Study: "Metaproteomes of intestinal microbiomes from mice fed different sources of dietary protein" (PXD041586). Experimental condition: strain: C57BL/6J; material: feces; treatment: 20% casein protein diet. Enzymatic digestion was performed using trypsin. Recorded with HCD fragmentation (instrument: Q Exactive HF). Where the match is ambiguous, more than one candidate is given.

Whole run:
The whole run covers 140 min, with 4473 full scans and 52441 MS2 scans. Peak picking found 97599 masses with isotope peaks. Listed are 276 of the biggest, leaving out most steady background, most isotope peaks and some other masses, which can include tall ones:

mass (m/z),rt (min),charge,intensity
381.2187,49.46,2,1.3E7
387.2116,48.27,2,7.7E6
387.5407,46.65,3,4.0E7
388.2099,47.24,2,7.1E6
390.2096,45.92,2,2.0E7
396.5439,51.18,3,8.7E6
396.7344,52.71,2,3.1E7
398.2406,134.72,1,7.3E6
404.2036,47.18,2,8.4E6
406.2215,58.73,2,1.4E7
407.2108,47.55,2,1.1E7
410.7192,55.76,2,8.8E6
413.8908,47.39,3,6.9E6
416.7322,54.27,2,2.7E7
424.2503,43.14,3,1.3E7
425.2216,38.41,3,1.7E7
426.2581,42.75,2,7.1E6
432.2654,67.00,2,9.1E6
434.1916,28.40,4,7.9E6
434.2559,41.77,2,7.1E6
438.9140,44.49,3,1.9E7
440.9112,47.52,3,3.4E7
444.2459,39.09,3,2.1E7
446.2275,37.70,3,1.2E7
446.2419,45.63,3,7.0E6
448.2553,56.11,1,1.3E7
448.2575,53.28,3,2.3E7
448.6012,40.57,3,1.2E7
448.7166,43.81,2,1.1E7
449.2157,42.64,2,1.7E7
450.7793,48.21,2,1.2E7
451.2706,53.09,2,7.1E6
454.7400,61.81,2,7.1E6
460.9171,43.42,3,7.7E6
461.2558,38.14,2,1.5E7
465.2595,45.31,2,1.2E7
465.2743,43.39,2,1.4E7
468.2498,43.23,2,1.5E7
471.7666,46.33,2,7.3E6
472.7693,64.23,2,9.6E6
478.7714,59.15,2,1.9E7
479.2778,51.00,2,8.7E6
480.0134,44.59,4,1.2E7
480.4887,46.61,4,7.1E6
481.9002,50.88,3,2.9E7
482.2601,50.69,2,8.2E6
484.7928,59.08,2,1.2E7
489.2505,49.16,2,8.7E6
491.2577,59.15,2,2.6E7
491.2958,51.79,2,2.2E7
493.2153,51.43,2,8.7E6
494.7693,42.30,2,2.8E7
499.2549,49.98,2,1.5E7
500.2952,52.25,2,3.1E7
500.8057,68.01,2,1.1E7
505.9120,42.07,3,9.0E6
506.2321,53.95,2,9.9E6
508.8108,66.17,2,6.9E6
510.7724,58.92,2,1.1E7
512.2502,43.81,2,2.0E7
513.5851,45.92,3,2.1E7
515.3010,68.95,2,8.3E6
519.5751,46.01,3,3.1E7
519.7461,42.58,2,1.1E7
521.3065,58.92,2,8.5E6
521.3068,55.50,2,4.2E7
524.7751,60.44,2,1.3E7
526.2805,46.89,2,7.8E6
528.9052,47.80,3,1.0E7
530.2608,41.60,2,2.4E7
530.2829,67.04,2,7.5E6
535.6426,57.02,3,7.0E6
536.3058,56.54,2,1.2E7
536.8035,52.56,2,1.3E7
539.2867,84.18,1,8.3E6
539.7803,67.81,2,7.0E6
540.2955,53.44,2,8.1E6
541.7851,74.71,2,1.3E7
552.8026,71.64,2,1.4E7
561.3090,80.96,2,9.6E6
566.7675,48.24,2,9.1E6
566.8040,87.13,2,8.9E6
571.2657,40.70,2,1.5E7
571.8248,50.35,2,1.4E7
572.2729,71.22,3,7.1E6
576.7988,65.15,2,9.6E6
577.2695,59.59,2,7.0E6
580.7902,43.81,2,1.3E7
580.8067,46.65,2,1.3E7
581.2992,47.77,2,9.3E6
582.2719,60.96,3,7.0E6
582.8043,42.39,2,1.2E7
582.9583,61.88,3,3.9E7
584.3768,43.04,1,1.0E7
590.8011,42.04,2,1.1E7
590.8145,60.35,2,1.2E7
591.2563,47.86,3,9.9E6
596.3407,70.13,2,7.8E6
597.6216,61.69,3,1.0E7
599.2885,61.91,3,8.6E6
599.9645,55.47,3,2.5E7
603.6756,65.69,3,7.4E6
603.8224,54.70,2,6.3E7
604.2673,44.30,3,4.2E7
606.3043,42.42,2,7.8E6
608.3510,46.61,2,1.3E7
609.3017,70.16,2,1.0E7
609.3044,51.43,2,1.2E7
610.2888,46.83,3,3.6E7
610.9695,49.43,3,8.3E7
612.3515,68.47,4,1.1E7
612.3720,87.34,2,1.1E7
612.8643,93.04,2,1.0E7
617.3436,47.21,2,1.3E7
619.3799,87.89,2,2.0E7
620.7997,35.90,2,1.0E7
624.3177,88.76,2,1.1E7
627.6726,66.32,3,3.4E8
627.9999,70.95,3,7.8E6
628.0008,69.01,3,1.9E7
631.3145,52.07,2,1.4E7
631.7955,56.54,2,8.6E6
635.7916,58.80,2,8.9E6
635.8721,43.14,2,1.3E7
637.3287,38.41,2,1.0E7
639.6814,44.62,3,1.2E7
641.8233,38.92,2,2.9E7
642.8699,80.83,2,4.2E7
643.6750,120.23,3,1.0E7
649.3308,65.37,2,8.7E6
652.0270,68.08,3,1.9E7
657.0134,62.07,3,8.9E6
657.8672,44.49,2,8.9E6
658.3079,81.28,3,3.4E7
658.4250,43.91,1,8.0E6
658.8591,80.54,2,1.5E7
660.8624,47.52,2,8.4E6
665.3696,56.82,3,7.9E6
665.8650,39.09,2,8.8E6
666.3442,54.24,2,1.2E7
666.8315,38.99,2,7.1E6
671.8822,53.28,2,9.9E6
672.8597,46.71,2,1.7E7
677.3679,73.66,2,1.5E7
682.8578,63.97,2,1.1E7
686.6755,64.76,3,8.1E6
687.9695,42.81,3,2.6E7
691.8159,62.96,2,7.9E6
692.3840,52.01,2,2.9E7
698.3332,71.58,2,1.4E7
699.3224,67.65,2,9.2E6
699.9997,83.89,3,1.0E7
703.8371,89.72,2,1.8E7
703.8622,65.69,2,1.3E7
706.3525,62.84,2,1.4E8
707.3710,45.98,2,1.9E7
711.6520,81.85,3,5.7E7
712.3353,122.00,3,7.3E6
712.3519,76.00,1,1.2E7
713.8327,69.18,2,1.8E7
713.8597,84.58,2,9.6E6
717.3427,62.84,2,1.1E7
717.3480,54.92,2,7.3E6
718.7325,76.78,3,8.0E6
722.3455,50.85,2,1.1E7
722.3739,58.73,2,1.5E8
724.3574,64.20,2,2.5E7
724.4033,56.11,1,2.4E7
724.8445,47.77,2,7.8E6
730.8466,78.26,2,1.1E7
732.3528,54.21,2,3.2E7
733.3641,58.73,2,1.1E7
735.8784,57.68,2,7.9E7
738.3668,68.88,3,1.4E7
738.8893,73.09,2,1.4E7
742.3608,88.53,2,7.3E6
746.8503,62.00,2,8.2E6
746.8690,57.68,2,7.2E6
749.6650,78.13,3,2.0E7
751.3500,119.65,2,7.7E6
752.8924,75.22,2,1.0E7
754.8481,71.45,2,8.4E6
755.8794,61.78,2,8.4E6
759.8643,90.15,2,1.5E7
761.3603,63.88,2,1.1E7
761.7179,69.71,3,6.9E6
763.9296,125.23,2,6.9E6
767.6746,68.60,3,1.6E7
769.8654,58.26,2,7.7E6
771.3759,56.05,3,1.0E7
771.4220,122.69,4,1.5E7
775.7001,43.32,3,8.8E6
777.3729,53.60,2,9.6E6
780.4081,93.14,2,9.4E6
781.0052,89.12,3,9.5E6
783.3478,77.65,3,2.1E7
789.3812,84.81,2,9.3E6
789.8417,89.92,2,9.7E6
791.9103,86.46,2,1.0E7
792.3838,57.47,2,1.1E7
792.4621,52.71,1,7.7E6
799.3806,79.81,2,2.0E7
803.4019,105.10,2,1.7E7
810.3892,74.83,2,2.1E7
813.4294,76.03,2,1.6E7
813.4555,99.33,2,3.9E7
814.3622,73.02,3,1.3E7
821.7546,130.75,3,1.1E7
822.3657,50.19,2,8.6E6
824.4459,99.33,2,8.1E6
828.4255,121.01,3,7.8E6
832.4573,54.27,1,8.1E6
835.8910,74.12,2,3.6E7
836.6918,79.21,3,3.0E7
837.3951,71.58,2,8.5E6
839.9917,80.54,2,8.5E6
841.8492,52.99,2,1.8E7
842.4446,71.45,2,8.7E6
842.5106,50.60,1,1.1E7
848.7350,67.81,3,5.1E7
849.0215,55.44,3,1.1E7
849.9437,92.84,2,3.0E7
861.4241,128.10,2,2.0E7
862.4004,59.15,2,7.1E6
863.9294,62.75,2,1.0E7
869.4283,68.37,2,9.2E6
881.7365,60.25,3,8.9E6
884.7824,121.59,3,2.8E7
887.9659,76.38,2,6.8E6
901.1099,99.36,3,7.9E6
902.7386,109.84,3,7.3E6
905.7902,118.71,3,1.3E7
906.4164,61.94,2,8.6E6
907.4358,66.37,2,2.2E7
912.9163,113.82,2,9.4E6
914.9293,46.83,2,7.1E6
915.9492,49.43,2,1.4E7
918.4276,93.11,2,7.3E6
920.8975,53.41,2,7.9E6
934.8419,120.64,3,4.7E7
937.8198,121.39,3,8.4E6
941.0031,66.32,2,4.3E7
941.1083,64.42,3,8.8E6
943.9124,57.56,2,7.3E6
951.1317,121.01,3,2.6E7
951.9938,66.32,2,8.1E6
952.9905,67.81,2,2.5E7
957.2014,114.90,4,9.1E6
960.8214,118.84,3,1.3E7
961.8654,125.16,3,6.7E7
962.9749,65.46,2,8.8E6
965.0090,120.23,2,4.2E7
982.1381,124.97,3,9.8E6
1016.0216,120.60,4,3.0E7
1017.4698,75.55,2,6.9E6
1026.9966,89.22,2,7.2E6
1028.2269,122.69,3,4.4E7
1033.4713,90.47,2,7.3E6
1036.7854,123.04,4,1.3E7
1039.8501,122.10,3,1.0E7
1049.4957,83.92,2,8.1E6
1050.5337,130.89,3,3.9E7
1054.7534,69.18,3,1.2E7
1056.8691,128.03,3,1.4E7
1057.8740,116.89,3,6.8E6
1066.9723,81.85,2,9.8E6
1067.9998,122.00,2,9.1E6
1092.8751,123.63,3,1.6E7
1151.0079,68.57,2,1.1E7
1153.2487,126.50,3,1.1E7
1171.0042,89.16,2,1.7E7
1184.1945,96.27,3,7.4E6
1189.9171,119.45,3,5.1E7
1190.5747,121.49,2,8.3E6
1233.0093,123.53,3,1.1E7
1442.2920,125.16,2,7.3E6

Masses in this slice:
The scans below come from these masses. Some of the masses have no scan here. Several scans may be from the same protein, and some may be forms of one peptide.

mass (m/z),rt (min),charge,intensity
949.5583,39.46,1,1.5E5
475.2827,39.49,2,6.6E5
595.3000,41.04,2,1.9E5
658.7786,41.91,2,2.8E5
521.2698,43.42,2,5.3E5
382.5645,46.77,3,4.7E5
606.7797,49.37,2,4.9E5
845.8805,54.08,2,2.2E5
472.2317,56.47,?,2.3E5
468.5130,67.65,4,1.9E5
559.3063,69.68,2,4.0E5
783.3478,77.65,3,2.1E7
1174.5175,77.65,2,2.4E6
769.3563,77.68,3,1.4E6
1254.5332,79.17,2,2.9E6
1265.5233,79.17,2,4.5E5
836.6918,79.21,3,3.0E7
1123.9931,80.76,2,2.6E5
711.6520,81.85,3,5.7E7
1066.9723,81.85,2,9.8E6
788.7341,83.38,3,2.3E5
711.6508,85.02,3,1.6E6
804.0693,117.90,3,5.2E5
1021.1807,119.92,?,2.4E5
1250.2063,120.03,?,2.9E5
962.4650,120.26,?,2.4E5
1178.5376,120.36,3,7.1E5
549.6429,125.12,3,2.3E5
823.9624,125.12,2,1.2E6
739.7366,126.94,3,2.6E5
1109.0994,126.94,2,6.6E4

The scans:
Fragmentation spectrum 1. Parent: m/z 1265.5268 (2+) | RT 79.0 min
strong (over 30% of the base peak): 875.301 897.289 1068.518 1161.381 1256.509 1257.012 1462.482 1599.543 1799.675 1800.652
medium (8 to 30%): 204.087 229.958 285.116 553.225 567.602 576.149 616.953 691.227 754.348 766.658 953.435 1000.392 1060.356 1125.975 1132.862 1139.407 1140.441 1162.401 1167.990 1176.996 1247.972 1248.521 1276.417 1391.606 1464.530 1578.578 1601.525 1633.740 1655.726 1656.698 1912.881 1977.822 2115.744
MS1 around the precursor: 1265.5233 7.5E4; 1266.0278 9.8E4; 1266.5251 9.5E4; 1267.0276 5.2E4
Identified fragments:
mz,ion
285.12,b4-H2O+
691.23,y5+
875.30,y7+
1000.39,y16++
1068.52,b11+
1125.98,b20++
1139.41,y9+
1167.99,b21-NH3++
1256.51,p-H2O++
1257.01,p-NH3++
1276.42,y10+
1391.61,b13+
1462.48,y11+
1599.54,y12+
1655.73,b15+
1799.68,y14+
Possible peptides:
1. SGSAIDSISLHWDTYPSHC[Carbamidomethyl]NTC[Carbamidomethyl] + a sodium ion in place of a proton (+21.982 Da) (site open), probability 40%
Source protein: Zymogen granule membrane protein 16 (Zg16, Q8K0C5, Mus musculus), if the peptide is right

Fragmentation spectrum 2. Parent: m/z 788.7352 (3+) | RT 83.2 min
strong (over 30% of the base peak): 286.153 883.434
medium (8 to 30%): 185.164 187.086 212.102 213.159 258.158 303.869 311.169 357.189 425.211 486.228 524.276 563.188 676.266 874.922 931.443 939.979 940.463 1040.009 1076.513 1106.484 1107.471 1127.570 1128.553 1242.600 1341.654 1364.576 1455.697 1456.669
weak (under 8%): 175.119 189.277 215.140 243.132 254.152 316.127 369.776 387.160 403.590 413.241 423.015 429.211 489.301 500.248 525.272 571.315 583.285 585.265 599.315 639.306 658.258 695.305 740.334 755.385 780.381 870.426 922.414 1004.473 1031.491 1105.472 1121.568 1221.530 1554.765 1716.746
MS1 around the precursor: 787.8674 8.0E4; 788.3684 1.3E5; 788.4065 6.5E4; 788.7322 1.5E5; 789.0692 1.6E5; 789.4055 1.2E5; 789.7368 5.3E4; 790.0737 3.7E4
Identified fragments:
mz,ion
212.10,int PN
215.14,int EL-CO
243.13,int EL
258.16,a2+
286.15,b2+
311.17,int PNV
357.19,b3+
425.21,int PNVN
486.23,b4+
489.30,y4+
500.25,int WAEL
524.28,int PNVNV
571.32,a5+
599.32,b5+
639.31,int PNVNVD
870.43,y7+
874.92,y16-NH3++
883.43,y16++
939.98,y17++
1040.01,y19++
1127.57,y10+
1341.65,y12+
1455.70,y13+
1554.77,y14+
Possible peptides:
1. VWAELPNVNVDGSLDHETQLK, probability 99%
Source protein: Sucrase-isomaltase, intestinal (Mgam2-ps, A0A571BDS5, Mus musculus)

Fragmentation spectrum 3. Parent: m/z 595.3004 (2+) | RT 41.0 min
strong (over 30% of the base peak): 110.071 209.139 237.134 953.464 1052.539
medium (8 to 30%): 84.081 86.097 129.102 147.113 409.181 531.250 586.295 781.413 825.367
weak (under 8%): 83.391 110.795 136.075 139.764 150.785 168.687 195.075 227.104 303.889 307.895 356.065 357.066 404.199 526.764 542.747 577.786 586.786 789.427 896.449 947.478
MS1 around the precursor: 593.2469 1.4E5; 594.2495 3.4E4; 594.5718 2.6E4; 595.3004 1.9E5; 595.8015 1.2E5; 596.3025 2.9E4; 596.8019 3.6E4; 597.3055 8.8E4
Identified fragments: no assignments
Possible peptides: no confident match

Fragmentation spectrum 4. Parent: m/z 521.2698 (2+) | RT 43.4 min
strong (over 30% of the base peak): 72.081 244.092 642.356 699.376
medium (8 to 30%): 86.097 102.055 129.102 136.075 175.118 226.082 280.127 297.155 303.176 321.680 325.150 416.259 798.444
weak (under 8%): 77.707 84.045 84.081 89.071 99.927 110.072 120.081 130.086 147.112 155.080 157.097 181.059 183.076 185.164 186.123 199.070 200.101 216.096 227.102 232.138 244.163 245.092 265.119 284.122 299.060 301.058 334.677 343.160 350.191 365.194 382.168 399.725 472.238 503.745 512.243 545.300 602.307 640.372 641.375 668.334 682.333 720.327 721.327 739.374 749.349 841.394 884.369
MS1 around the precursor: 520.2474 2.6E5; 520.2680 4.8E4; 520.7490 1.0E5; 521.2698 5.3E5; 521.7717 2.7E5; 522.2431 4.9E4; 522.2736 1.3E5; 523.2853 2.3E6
Identified fragments:
mz,ion
72.08,imm. V
84.05,imm. E-H2O
86.10,imm. L/I
102.06,a1+
129.10,int VG-CO
155.08,int GP
157.10,int VG
175.12,y1+
216.10,a2+
226.08,b2-H2O+
227.10,int PE
244.09,b2+
284.12,int GPE
303.18,y2+
321.68,y5++
325.15,b3-H2O+
343.16,b3+
350.19,y6++
382.17,b4-H2O+
399.73,y7++
416.26,y3+
545.30,y4+
642.36,y5+
699.38,y6+
798.44,y7+
Possible peptides:
1. ENVGPELQR, probability 99%
Source protein: Xaa-Pro aminopeptidase 2 (Xpnpep2, B1AVD1, Mus musculus)

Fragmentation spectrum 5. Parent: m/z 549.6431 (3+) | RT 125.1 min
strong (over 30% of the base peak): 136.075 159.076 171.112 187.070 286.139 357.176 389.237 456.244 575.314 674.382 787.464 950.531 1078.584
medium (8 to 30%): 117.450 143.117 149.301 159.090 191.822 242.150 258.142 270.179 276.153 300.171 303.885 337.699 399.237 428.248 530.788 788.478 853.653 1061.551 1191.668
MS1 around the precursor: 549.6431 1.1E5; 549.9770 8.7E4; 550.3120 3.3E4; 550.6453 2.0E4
Identified fragments:
mz,ion
136.08,imm. Y
143.12,int AV-CO
159.08,a2+
159.09,imm. W
171.11,int AV
187.07,b2+
242.15,int IQ
258.14,a3+
270.18,int VAV
276.15,y2+
286.14,b3+
300.17,int WL
337.70,y5++
357.18,b4+
389.24,y3+
399.24,int LVW
428.25,a5+
456.24,b5+
530.79,y8-H2O++
575.31,y4+
674.38,y5+
787.46,y6+
950.53,y7+
1061.55,y8-NH3+
1078.58,y8+
1191.67,y9+
Possible peptides:
1. DAVAVIQYLVWLEK, probability 99%
Source protein: Xaa-Pro aminopeptidase 2 (Xpnpep2, B1AVD1, Mus musculus)

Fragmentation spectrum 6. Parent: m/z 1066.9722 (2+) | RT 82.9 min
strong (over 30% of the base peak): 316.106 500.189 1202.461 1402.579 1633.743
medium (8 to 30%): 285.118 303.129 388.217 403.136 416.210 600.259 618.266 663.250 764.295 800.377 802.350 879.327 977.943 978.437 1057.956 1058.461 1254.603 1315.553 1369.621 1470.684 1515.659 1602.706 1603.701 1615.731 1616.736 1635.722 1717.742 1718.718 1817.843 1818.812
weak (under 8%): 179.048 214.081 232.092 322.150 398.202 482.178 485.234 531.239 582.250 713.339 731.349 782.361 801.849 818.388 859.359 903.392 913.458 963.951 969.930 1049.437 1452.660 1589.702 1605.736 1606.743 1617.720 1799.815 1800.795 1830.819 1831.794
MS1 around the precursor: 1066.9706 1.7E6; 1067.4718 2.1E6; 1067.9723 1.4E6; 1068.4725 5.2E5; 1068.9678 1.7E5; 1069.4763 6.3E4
Identified fragments:
mz,ion
179.05,y1+
214.08,b3-H2O+
232.09,b3+
285.12,b4-H2O+
303.13,b4+
316.11,y2+
322.15,int PSH
388.22,a5+
398.20,b5-H2O+
403.14,y3+
416.21,b5+
482.18,y4-H2O+
500.19,y4+
531.24,b6+
600.26,b7-H2O+
618.27,b7+
663.25,y5+
713.34,b8-H2O+
731.35,b8+
764.30,y6+
800.38,b9-H2O+
801.85,y13++
802.35,y13++ isotope
818.39,b9+
859.36,y14++
879.33,y7+
913.46,b10-H2O+
977.94,b18++
978.44,b18++ isotope
1057.96,p-H2O++
1058.46,p-NH3++
1202.46,y9+
1254.60,b12+
1315.55,y10+
1369.62,b13+
1402.58,y11+
1452.66,b14-H2O+
1470.68,b14+
1515.66,y12+
1602.71,y13+
1603.70,y13+ isotope
1605.74,a15+
1606.74,a15+ isotope
1615.73,b15-H2O+
1616.74,b15-H2O+ isotope
1633.74,b15+
1717.74,y14+
1799.82,b17-H2O+
1817.84,b17+
1830.82,y15+
Possible peptides:
1. SGSAIDSISLHWDTYPSHC[Carbamidomethyl], probability 99%
Source protein: Zymogen granule membrane protein 16 (Zg16, Q8K0C5, Mus musculus)

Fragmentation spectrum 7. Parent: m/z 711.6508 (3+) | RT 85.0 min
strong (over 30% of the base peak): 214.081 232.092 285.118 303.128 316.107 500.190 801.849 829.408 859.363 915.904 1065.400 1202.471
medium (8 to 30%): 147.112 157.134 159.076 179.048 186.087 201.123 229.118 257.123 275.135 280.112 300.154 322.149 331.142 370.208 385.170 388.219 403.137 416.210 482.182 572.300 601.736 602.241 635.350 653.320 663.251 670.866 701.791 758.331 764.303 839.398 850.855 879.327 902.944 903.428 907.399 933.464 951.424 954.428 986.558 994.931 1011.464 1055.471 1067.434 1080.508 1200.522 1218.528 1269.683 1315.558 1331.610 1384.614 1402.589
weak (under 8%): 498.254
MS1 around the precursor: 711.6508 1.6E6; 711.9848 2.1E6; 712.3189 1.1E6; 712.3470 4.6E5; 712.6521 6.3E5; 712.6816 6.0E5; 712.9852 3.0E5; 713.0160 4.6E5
The same neutral mass as scan 6, in a different charge state, but 2 min later. The peaks in common include scan 6's y5+, y6+, y7+, y9+, y10+, y11+, y13++ and y14++.
Identified fragments:
mz,ion
159.08,int SA
179.05,y1+
201.12,int SI
214.08,b3-H2O+
229.12,int ID
232.09,b3+
275.14,a4+
285.12,b4-H2O+
300.15,int AID
303.13,b4+
316.11,y2+
322.15,int PSH
388.22,a5+
403.14,y3+
416.21,b5+
482.18,y4-H2O+
500.19,y4+
601.74,y9++
602.24,y9++ isotope
663.25,y5+
701.79,y11++
758.33,y12++
764.30,y6+
801.85,y13++
859.36,y14++
879.33,y7+
915.90,y15++
951.42,y16++
994.93,y17++
1065.40,y8+
1202.47,y9+
1315.56,y10+
1402.59,y11+
Possible peptides:
1. SGSAIDSISLHWDTYPSHC[Carbamidomethyl], probability 99%
Source protein: Zymogen granule membrane protein 16 (Zg16, Q8K0C5, Mus musculus)

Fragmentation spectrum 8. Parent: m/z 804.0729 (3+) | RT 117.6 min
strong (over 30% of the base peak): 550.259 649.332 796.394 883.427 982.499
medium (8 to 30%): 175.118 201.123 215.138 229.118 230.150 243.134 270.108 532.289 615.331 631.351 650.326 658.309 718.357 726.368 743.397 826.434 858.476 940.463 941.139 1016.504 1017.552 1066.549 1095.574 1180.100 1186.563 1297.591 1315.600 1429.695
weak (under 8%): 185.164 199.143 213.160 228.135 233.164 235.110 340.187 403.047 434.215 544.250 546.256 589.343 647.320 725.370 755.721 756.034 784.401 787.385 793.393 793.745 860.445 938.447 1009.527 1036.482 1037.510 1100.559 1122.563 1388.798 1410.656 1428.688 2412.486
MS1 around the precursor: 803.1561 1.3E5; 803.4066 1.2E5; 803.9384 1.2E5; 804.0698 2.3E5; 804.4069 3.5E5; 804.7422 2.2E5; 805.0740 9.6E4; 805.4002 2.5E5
Identified fragments:
mz,ion
175.12,y1+
185.16,int LV-CO
213.16,int LV
215.14,int LT
230.15,b2+
243.13,int EL
270.11,int PGD
546.26,int PGDYL
550.26,y4+
649.33,y5+
658.31,b11++
784.40,y13-H2O++
796.39,y6+
883.43,y7+
938.45,b8+
982.50,y8+
1095.57,y9+
1186.56,b10+
1297.59,b11-H2O+
1315.60,b11+
1428.69,b12+
1429.70,b12+ isotope
Possible peptides:
1. TKYPGDYLTFELVSFVPYDR, probability 99%
Source protein: Xaa-Pro aminopeptidase 2 (Xpnpep2, B1AVD1, Mus musculus)

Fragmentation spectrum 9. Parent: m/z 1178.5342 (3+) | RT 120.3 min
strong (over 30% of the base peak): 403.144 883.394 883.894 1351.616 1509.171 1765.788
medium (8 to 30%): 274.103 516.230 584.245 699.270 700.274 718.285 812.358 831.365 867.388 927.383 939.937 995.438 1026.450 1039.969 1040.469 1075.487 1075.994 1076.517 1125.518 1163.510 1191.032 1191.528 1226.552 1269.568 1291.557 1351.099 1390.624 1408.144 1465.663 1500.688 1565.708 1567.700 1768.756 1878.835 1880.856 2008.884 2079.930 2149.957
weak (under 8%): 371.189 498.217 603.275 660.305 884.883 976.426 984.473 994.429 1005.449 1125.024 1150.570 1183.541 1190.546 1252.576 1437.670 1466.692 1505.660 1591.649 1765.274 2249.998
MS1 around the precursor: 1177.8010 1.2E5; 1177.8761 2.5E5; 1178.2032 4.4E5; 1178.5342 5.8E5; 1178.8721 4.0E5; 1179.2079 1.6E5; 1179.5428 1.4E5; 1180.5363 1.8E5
Identified fragments:
mz,ion
274.10,b3+
371.19,int VAAE
403.14,b4+
498.22,b5-H2O+
516.23,b5+
584.25,y4+
603.28,int PYDVQ
699.27,y5+
700.27,b7-H2O+
718.29,b7+
812.36,y6+
831.37,b8+
883.39,y14++
883.89,y14++ isotope
927.38,y7+
939.94,y15++
976.43,b9-H2O+
994.43,b9+
995.44,y16-H2O++
1026.45,y8+
1039.97,y17++
1040.47,y17++ isotope
1075.49,y18++
1075.99,y18++ isotope
1125.02,y19++
1125.52,y19++ isotope
1163.51,y9+
1190.55,y20++
1269.57,y22++
1291.56,y10+
1351.10,y23++
1351.62,b25-H2O++
1390.62,y11+
1408.14,b26-H2O++
1465.66,b27-H2O++
1505.66,y12+
1765.79,y14+
1878.84,y15+
2008.88,b19-H2O+
2149.96,y18+
Possible peptides:
1. SDAEISDLYSAMVAAEIPYDVQHVDIDYMDR as its M+2 isotope, probability 99%
Source protein: Sucrase-isomaltase, intestinal (Mgam2-ps, A0A571BDS5, Mus musculus)

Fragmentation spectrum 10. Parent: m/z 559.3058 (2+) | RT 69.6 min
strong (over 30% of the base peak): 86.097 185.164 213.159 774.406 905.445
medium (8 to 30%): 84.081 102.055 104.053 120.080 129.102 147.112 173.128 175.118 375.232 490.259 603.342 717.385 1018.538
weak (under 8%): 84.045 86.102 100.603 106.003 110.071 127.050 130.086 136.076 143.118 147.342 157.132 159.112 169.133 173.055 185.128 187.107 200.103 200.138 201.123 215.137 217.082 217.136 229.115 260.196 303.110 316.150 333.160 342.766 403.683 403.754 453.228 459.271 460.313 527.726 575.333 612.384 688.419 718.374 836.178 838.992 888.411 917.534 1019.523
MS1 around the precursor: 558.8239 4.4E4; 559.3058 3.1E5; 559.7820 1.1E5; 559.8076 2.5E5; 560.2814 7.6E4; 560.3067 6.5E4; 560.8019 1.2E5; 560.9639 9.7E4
Identified fragments:
mz,ion
86.10,imm. L/I
104.05,imm. M
173.13,int LS-CO
175.12,y1+
185.16,a2+
201.12,int LS
213.16,b2+
229.12,int ID
303.11,int MGN
316.15,int DLS
375.23,y3+
453.23,y8++
490.26,y4+
603.34,y5+
717.39,y6+
774.41,y7+
888.41,y8-NH3+
905.45,y8+
1018.54,y9+
Possible peptides:
1. VLMGNIDLSR, probability 99%
Source protein: Xaa-Pro aminopeptidase 2 (Xpnpep2, B1AVD1, Mus musculus)

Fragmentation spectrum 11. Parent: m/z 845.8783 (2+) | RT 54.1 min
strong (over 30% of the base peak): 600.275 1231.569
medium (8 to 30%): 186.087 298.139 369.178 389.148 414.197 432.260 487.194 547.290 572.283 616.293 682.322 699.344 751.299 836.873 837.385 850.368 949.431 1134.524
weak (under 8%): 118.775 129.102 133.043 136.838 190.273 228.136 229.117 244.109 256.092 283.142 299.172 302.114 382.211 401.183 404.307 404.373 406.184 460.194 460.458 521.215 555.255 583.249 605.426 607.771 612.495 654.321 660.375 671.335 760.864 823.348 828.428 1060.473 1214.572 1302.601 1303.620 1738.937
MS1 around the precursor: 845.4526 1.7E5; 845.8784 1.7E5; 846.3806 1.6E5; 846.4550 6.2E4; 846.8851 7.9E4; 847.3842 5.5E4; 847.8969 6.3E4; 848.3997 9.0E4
Identified fragments:
mz,ion
133.04,imm. C(cam)
186.09,int GQ
229.12,b2+
389.15,b3+
406.18,y3+
521.22,y4+
607.77,y11-NH3++
616.29,y11++
751.30,y6+
836.87,p-H2O++
850.37,y7+
949.43,y8+
1060.47,y9-NH3+
1134.52,y10+
1231.57,y11+
1302.60,y12+
Possible peptides:
1. IDC[Carbamidomethyl]APGQVVTEDAC[Carbamidomethyl]R, probability 99%
Source protein: Sucrase-isomaltase, intestinal (Mgam2-ps, A0A571BDS5, Mus musculus)

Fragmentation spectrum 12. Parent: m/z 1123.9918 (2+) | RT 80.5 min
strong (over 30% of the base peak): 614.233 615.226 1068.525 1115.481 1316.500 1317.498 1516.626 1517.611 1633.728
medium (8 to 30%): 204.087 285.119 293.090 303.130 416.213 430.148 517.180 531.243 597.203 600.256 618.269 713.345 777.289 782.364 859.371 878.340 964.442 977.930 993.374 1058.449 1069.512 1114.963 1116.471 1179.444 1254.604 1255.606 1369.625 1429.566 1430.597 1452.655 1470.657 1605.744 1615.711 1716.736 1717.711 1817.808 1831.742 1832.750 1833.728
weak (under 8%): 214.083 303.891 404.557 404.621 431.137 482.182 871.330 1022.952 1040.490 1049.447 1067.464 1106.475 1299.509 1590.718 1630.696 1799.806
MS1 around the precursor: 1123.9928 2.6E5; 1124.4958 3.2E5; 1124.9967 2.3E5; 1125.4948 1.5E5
Compared with scan 7, the neutral mass is about 114.04 Da heavier. The peaks in common include scan 7's b4+ and b5+. Moved by the same mass: that scan's y1+ to 293.09 (y2+ here), y2+ to 430.15 (y3+ here), y3+ to 517.18 (y4+ here), y4+ to 614.23 (y5+ here), y5+ to 777.29 (y6+ here).
Identified fragments:
mz,ion
214.08,b3-H2O+
285.12,b4-H2O+
293.09,y2+
303.13,b4+
416.21,b5+
430.15,y3+
482.18,int PSHC[Carbamidomethyl]
517.18,y4+
531.24,b6+
597.20,y5-NH3+
600.26,b7-H2O+
614.23,y5+
618.27,b7+
713.35,b8-H2O+
777.29,y6+
878.34,y7+
977.93,b18++
993.37,y8+
1068.53,b11+
1114.96,p-H2O++
1115.48,p-NH3++
1179.44,y9+
1254.60,b12+
1255.61,b12+ isotope
1316.50,y10+
1317.50,y10+ isotope
1369.63,b13+
1429.57,y11+
1452.66,b14-H2O+
1470.66,b14+
1516.63,y12+
1605.74,a15+
1615.71,b15-H2O+
1633.73,b15+
1716.74,y14+
1799.81,b17-H2O+
1817.81,b17+
1831.74,y15+
1832.75,y15+ isotope
Possible peptides:
1. SGSAIDSISLHWDTYPSHC[Carbamidomethyl]N, probability 99%
Source protein: Zymogen granule membrane protein 16 (Zg16, Q8K0C5, Mus musculus)

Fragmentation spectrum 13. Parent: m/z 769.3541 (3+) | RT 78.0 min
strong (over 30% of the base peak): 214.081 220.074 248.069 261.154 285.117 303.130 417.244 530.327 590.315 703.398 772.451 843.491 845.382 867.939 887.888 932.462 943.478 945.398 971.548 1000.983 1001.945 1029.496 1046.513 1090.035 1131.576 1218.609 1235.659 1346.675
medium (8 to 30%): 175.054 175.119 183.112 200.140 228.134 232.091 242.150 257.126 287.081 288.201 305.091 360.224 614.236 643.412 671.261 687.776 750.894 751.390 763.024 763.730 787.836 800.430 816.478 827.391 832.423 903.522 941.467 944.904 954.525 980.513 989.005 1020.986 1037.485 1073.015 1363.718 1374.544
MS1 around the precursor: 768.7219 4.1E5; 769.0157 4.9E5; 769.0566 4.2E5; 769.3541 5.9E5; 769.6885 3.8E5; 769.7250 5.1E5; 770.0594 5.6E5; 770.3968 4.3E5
Identified fragments:
mz,ion
175.12,y1+
220.07,a2+
248.07,b2+
287.08,b3-H2O+
288.20,y2+
305.09,b3+
763.02,p-H2O+++
943.48,y16++
945.40,b17++
1000.98,y17++
1020.99,y18-NH3++
1029.50,y18++
1073.02,y19++
Possible peptides:
1. C[Carbamidomethyl]SGDHSEWVESSEALKSQLR as its M+1 isotope, probability 50%
Source protein: DnaJ homologue subfamily C member 28 conserved domain-containing protein (LOC100305523, I1L947, Glycine max), if the peptide is right

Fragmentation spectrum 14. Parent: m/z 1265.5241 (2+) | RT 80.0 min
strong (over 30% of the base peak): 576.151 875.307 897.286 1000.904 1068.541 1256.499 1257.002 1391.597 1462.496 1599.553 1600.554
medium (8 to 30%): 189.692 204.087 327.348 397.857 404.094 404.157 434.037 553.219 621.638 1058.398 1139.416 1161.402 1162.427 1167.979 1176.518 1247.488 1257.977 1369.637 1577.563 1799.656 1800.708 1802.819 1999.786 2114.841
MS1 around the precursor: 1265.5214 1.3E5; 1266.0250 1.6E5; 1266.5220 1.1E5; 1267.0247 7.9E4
Identified fragments:
mz,ion
875.31,y7+
1068.54,b11+
1139.42,y9+
1167.98,b21-NH3++
1176.52,b21++
1256.50,p-H2O++
1257.00,p-NH3++
1391.60,b13+
1462.50,y11+
1599.55,y12+
1600.55,y12+ isotope
1799.66,y14+
1999.79,y16+
2114.84,y17+
Possible peptides:
1. SGSAIDSISLHWDTYPSHC[Carbamidomethyl]NTC[Carbamidomethyl] with a sodium ion in place of a proton (+21.982 Da) (unlocalised), probability 40%
Source protein: Zymogen granule membrane protein 16 (Zg16, Q8K0C5, Mus musculus), if the peptide is right

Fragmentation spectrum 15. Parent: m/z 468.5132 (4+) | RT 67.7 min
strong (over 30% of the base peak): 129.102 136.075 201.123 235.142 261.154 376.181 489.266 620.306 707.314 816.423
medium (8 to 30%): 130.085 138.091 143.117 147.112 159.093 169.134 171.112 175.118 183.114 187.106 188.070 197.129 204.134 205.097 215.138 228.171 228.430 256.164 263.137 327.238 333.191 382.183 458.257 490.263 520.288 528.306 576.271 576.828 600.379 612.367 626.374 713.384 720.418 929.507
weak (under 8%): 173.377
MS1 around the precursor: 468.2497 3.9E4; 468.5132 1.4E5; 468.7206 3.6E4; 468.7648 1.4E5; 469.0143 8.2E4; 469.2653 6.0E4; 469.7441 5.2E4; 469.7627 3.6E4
Identified fragments: no assignments
Possible peptides: unidentified

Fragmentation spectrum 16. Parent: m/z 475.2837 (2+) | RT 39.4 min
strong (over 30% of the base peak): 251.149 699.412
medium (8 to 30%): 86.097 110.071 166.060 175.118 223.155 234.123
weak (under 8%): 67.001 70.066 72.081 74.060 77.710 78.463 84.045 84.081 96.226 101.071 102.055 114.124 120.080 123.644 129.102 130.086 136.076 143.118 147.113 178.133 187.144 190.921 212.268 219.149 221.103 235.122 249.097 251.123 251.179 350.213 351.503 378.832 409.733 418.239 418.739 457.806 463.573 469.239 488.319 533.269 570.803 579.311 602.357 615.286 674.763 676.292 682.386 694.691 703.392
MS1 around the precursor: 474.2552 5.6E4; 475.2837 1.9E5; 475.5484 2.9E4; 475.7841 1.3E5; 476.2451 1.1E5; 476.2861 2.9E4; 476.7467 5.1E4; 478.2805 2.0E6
Identified fragments:
mz,ion
70.07,imm. P
72.08,imm. V
74.06,imm. T
86.10,imm. L/I
110.07,imm. H
175.12,y1+
223.16,a2+
251.15,b2+
350.21,y6++
409.73,y7-H2O++
418.74,y7++
488.32,y4+
602.36,y5+
682.39,y6-NH3+
699.41,y6+
Possible peptides:
1. LHPNTVLR, probability 99%
Source protein: Zymogen granule membrane protein 16 (Zg16, Q8K0C5, Mus musculus)

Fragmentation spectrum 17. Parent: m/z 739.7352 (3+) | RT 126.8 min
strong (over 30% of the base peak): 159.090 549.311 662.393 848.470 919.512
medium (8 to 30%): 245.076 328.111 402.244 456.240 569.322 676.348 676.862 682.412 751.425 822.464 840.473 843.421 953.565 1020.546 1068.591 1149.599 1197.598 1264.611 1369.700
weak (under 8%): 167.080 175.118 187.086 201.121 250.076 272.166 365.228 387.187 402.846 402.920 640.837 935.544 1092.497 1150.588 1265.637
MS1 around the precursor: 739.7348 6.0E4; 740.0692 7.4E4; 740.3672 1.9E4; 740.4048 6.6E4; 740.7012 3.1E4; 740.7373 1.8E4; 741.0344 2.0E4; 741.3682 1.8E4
Identified fragments:
mz,ion
159.09,imm. W
175.12,y1+
201.12,int LS
245.08,int DE
272.17,a3+
387.19,int SALD
402.24,y3+
456.24,b5+
549.31,y4+
569.32,b6+
662.39,y5+
682.41,b7+
751.43,b8-H2O+
822.46,b9-H2O+
840.47,b9+
848.47,y6+
919.51,y7+
935.54,b10-H2O+
953.57,b10+
1020.55,y8+
1068.59,b11+
1149.60,y9+
1264.61,y10+
1369.70,b14+
Possible peptides:
1. TPTGVLLSALDETAWLFNLR, probability 99%
Source protein: Xaa-Pro aminopeptidase 2 (Xpnpep2, B1AVD1, Mus musculus)

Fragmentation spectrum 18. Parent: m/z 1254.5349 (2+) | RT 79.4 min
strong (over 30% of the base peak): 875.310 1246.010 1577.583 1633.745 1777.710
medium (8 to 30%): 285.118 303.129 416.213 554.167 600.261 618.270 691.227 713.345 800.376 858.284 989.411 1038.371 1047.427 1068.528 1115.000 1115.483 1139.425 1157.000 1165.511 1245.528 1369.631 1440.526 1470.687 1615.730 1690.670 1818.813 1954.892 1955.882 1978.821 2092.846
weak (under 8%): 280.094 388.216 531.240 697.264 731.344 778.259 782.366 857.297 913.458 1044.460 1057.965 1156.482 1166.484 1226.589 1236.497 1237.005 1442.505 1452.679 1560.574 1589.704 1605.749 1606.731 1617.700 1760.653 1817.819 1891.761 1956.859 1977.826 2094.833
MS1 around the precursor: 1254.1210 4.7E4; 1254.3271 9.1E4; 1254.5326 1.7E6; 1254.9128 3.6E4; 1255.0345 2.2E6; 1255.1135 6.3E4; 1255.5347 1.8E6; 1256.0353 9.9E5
Against scan 12, this peptide measures about 261.09 Da heavier. The peaks in common include scan 12's b5+, b6+, b7+, b11+, b13+, b14+, b15+ and b17+. Shifted by that mass: that scan's y2+ to 554.17 (y4+ here), y3+ to 691.23 (y5+ here), y4+ to 778.26 (y6+ here), y5+ to 875.31 (y7+ here), y6+ to 1038.37 (y8+ here).
Identified fragments:
mz,ion
280.09,y2+
285.12,b4-H2O+
303.13,b4+
388.22,a5+
416.21,b5+
531.24,b6+
554.17,y4+
600.26,b7-H2O+
618.27,b7+
691.23,y5+
713.35,b8-H2O+
778.26,y6+
800.38,b9-H2O+
857.30,y7-H2O+
858.28,y7-NH3+
875.31,y7+
913.46,b10-H2O+
989.41,y16++
1038.37,y8+
1057.97,b19++
1068.53,b11+
1139.43,y9+
1157.00,b21-NH3++
1165.51,b21++
1245.53,p-H2O++
1246.01,p-NH3++
1369.63,b13+
1440.53,y11+
1452.68,b14-H2O+
1470.69,b14+
1560.57,y12-NH3+
1577.58,y12+
1605.75,a15+
1615.73,b15-H2O+
1633.75,b15+
1690.67,y13+
1760.65,y14-NH3+
1777.71,y14+
1817.82,b17+
1818.81,b17+ isotope
1954.89,b18+
1955.88,b18+ isotope
1977.83,y16+
1978.82,y16+ isotope
2092.85,y17+
Possible peptides:
1. SGSAIDSISLHWDTYPSHC[Carbamidomethyl]NTC[Carbamidomethyl], probability 99%
Source protein: Zymogen granule membrane protein 16 (Zg16, Q8K0C5, Mus musculus)

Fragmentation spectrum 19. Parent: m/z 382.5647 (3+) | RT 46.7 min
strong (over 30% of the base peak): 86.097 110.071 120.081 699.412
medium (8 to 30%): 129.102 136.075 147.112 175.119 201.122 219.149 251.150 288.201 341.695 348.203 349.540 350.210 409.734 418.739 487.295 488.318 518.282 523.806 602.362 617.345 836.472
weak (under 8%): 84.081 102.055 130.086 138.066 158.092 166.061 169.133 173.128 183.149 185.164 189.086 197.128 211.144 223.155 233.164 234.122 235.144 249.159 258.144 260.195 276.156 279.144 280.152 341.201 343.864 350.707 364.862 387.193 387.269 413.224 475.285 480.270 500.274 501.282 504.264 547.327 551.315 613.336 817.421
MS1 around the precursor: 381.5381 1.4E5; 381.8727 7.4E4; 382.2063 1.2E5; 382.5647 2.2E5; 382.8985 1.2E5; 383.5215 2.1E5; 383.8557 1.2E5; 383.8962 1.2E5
Against scan 16, this peptide measures about 196.12 Da heavier. Recurring here: scan 16's y1+, y4+, y5+, y6+, y6++ and y7++.
Identified fragments:
mz,ion
86.10,imm. L/I
110.07,imm. H
158.09,y1-NH3+
169.13,a2+
173.13,int TV-CO
175.12,y1+
183.15,int PL-CO
197.13,b2+
201.12,int TV
211.14,int PL
223.16,int LH-CO
251.15,int LH
288.20,y2+
341.20,y6-H2O++
341.70,y6-NH3++
348.20,int PLH
349.54,y9+++
350.21,y6++
387.27,y3+
409.73,y7-H2O++
418.74,y7++
475.29,y8++
488.32,y4+
523.81,y9++
602.36,y5+
699.41,y6+
836.47,y7+
Possible peptides:
1. VPLHPNTVLR, probability 99%
Source protein: Zymogen granule membrane protein 16 (Zg16, Q8K0C5, Mus musculus)

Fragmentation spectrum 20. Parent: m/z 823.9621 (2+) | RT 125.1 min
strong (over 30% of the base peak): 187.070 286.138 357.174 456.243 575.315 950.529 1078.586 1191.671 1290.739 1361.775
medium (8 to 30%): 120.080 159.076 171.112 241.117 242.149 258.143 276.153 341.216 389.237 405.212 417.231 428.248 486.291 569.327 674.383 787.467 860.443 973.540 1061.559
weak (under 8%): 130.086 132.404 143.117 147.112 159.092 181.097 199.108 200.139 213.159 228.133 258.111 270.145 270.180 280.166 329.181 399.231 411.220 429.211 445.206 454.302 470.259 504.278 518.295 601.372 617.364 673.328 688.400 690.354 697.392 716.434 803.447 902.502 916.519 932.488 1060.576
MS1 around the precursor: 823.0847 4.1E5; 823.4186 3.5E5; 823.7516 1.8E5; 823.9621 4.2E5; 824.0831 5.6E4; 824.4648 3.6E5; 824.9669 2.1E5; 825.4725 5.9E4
Same neutral mass as scan 5, in a different charge state and at about the same time. Recurring here: scan 5's y2+, y3+, y4+, y5+, y6+, y7+, y8+ and y9+.
Identified fragments:
mz,ion
130.09,y1-NH3+
143.12,int AV-CO
147.11,y1+
159.08,a2+
159.09,imm. W
171.11,int AV
187.07,b2+
213.16,int VI
242.15,int IQ
258.14,a3+
270.18,int VAV
276.15,y2+
286.14,b3+
329.18,a4+
341.22,int VIQ
357.17,b4+
389.24,y3+
405.21,int IQY
428.25,a5+
429.21,int WLE
456.24,b5+
504.28,int VIQY
518.30,int IQYL
569.33,b6+
575.32,y4+
674.38,y5+
787.47,y6+
860.44,b8+
950.53,y7+
1060.58,y8-H2O+
1061.56,y8-NH3+
1078.59,y8+
1191.67,y9+
1290.74,y10+
1361.78,y11+
Possible peptides:
1. DAVAVIQYLVWLEK, probability 99%
Source protein: Xaa-Pro aminopeptidase 2 (Xpnpep2, B1AVD1, Mus musculus)

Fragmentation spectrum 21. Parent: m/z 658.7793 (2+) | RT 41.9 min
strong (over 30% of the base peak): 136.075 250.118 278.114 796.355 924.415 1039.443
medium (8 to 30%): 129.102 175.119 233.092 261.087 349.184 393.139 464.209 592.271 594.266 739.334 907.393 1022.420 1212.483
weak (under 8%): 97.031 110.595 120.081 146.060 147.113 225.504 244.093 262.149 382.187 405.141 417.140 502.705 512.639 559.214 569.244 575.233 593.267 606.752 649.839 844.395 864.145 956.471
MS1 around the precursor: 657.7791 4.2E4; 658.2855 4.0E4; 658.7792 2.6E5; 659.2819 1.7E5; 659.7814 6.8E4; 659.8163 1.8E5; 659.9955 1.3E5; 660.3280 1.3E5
Identified fragments:
mz,ion
120.08,imm. F
136.08,imm. Y
175.12,y1+
244.09,int DQ
250.12,a2+
261.09,b2-NH3+
262.15,y2+
278.11,b2+
349.18,y3+
393.14,b3+
464.21,y4+
575.23,y5-NH3+
592.27,y5+
739.33,y6+
796.36,y7+
907.39,y8-NH3+
924.42,y8+
1022.42,y9-NH3+
1039.44,y9+
Possible peptides:
1. NYDQGFQDSSR, probability 99%
Source protein: Xaa-Pro aminopeptidase 2 (Xpnpep2, B1AVD1, Mus musculus)

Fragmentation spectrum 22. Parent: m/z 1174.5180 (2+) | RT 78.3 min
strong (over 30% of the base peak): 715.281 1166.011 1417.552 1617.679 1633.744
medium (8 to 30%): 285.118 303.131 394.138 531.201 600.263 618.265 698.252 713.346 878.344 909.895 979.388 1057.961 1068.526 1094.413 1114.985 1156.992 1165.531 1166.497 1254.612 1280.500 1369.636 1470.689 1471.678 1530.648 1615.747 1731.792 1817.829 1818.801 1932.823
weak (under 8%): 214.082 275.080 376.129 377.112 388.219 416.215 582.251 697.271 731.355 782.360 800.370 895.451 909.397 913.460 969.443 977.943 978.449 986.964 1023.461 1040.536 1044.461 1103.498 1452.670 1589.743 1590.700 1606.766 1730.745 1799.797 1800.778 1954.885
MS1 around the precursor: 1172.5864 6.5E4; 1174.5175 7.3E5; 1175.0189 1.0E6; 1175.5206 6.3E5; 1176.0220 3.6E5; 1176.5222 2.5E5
Compared with scan 12, the neutral mass is about 101.05 Da heavier. Recurring here: scan 12's b7+, b11+, b12+, b13+, b14+, b15+, b17+ and b18++. Moved by the same mass: scan 12's y2+ to 394.14 (y3+ here), y3+ to 531.20 (y4+ here), y5+ to 715.28 (y6+ here), y6+ to 878.34 (y7+ here), y7+ to 979.39 (y8+ here).
Identified fragments:
mz,ion
214.08,b3-H2O+
275.08,int C[Carbamidomethyl]N
285.12,b4-H2O+
303.13,b4+
376.13,y3-H2O+
377.11,y3-NH3+
388.22,a5+
394.14,y3+
416.22,b5+
531.20,y4+
600.26,b7-H2O+
618.27,b7+
697.27,y6-H2O+
698.25,y6-NH3+
713.35,b8-H2O+
715.28,y6+
731.36,b8+
800.37,b9-H2O+
878.34,y7+
909.40,y15++
909.90,y15++ isotope
913.46,b10-H2O+
977.94,b18++
978.45,b18++ isotope
979.39,y8+
1023.46,y17++
1040.54,a11+
1057.96,b19++
1068.53,b11+
1094.41,y9+
1114.99,b20++
1166.01,p-NH3++
1254.61,b12+
1280.50,y10+
1369.64,b13+
1417.55,y11+
1452.67,b14-H2O+
1470.69,b14+
1530.65,y12+
1615.75,b15-H2O+
1617.68,y13+
1633.74,b15+
1730.75,y14+
1799.80,b17-H2O+
1800.78,y15-NH3+
1817.83,b17+
1932.82,y16+
1954.89,b18+
Possible peptides:
1. SGSAIDSISLHWDTYPSHC[Carbamidomethyl]NT, probability 99%
Source protein: Zymogen granule membrane protein 16 (Zg16, Q8K0C5, Mus musculus)

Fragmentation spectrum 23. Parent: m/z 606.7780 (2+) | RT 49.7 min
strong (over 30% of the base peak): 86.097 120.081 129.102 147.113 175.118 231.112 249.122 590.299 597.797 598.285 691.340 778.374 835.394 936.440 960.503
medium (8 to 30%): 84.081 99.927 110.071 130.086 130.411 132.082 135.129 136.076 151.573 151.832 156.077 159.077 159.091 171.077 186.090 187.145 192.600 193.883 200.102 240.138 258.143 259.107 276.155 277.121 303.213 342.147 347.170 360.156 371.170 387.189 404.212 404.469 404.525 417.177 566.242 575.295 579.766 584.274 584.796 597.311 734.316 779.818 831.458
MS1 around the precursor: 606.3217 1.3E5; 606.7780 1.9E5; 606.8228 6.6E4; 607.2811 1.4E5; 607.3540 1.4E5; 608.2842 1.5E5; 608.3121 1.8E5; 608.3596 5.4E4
Identified fragments:
mz,ion
84.08,imm. K-NH3
120.08,imm. F
129.10,y1-H2O+
130.09,y1-NH3+
147.11,y1+
159.08,int TG
159.09,imm. W
249.12,a2+
258.14,y2-H2O+
259.11,b2-H2O+
276.16,y2+
277.12,b2+
360.16,b3-H2O+
387.19,y3-NH3+
404.21,y3+
417.18,b4-H2O+
590.30,y4+
691.34,y5+
778.37,y6+
835.39,y7+
936.44,y8+
Possible peptides:
1. EFTGSTWQEK, probability 99%
Source protein: Xaa-Pro aminopeptidase 2 (Xpnpep2, B1AVD1, Mus musculus)

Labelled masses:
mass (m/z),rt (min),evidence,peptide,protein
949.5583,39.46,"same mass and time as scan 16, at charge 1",LHPNTVLR,Zg16
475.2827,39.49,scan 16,LHPNTVLR,Zg16
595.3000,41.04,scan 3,unlabelled,-
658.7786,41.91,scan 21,NYDQGFQDSSR,Xpnpep2
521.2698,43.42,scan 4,ENVGPELQR,Xpnpep2
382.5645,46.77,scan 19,VPLHPNTVLR,Zg16
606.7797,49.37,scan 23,EFTGSTWQEK,Xpnpep2
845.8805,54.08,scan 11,IDC[Carbamidomethyl]APGQVVTEDAC[Carbamidomethyl]R,Mgam2-ps
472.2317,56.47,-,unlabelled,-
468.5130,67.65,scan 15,unlabelled,-
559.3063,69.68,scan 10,VLMGNIDLSR,Xpnpep2
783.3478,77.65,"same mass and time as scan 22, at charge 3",SGSAIDSISLHWDTYPSHC[Carbamidomethyl]NT,Zg16
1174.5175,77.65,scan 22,SGSAIDSISLHWDTYPSHC[Carbamidomethyl]NT,Zg16
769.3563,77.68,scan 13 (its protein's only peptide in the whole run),C[Carbamidomethyl]SGDHSEWVESSEALKSQLR as its M+1 isotope (only a guess),"DnaJ homologue subfamily C member 28 conserved domain-containing protein (I1L947), if the peptide is right (rests on one peptide)"
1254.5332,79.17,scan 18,SGSAIDSISLHWDTYPSHC[Carbamidomethyl]NTC[Carbamidomethyl],Zg16
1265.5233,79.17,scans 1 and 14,SGSAIDSISLHWDTYPSHC[Carbamidomethyl]NTC[Carbamidomethyl] with a sodium ion in place of a proton (+21.982 Da) (unlocalised) (only a guess),"Zg16, if the peptide is right"
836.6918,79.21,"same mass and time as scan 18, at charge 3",SGSAIDSISLHWDTYPSHC[Carbamidomethyl]NTC[Carbamidomethyl],Zg16
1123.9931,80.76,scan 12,SGSAIDSISLHWDTYPSHC[Carbamidomethyl]N,Zg16
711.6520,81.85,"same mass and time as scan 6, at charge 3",SGSAIDSISLHWDTYPSHC[Carbamidomethyl],Zg16
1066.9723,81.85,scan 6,SGSAIDSISLHWDTYPSHC[Carbamidomethyl],Zg16
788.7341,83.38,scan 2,VWAELPNVNVDGSLDHETQLK,Mgam2-ps
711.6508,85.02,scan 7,SGSAIDSISLHWDTYPSHC[Carbamidomethyl],Zg16
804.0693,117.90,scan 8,TKYPGDYLTFELVSFVPYDR,Xpnpep2
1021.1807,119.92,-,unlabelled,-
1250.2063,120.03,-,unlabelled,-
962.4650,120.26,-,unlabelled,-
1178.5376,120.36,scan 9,SDAEISDLYSAMVAAEIPYDVQHVDIDYMDR as its M+2 isotope,Mgam2-ps
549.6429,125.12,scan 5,DAVAVIQYLVWLEK,Xpnpep2
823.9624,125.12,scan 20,DAVAVIQYLVWLEK,Xpnpep2
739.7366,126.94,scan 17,TPTGVLLSALDETAWLFNLR,Xpnpep2
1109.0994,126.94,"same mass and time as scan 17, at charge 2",TPTGVLLSALDETAWLFNLR,Xpnpep2

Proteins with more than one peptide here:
- Scans 2, 9 and 11: 3 peptides of Sucrase-isomaltase, intestinal (Mgam2-ps, A0A571BDS5, Mus musculus). These scans cover residues 51-65, 1218-1248 and 1316-1336 of its 2379 residues.
- Scans 4, 5, 8, 10, 17, 20, 21 and 23: 7 peptides of Xaa-Pro aminopeptidase 2 (Xpnpep2, B1AVD1, Mus musculus). These scans cover residues 168-178, 210-219, 233-252, 372-385, 482-491, 579-598 and 623-631 of its 674 residues.
- Scans 6, 7, 12, 16, 18, 19 and 22: 6 peptides of Zymogen granule membrane protein 16 (Zg16, Q8K0C5, Mus musculus). These scans cover residues 131-140 and 146-167 of its 167 residues. Scans 1 and 14 may belong here too.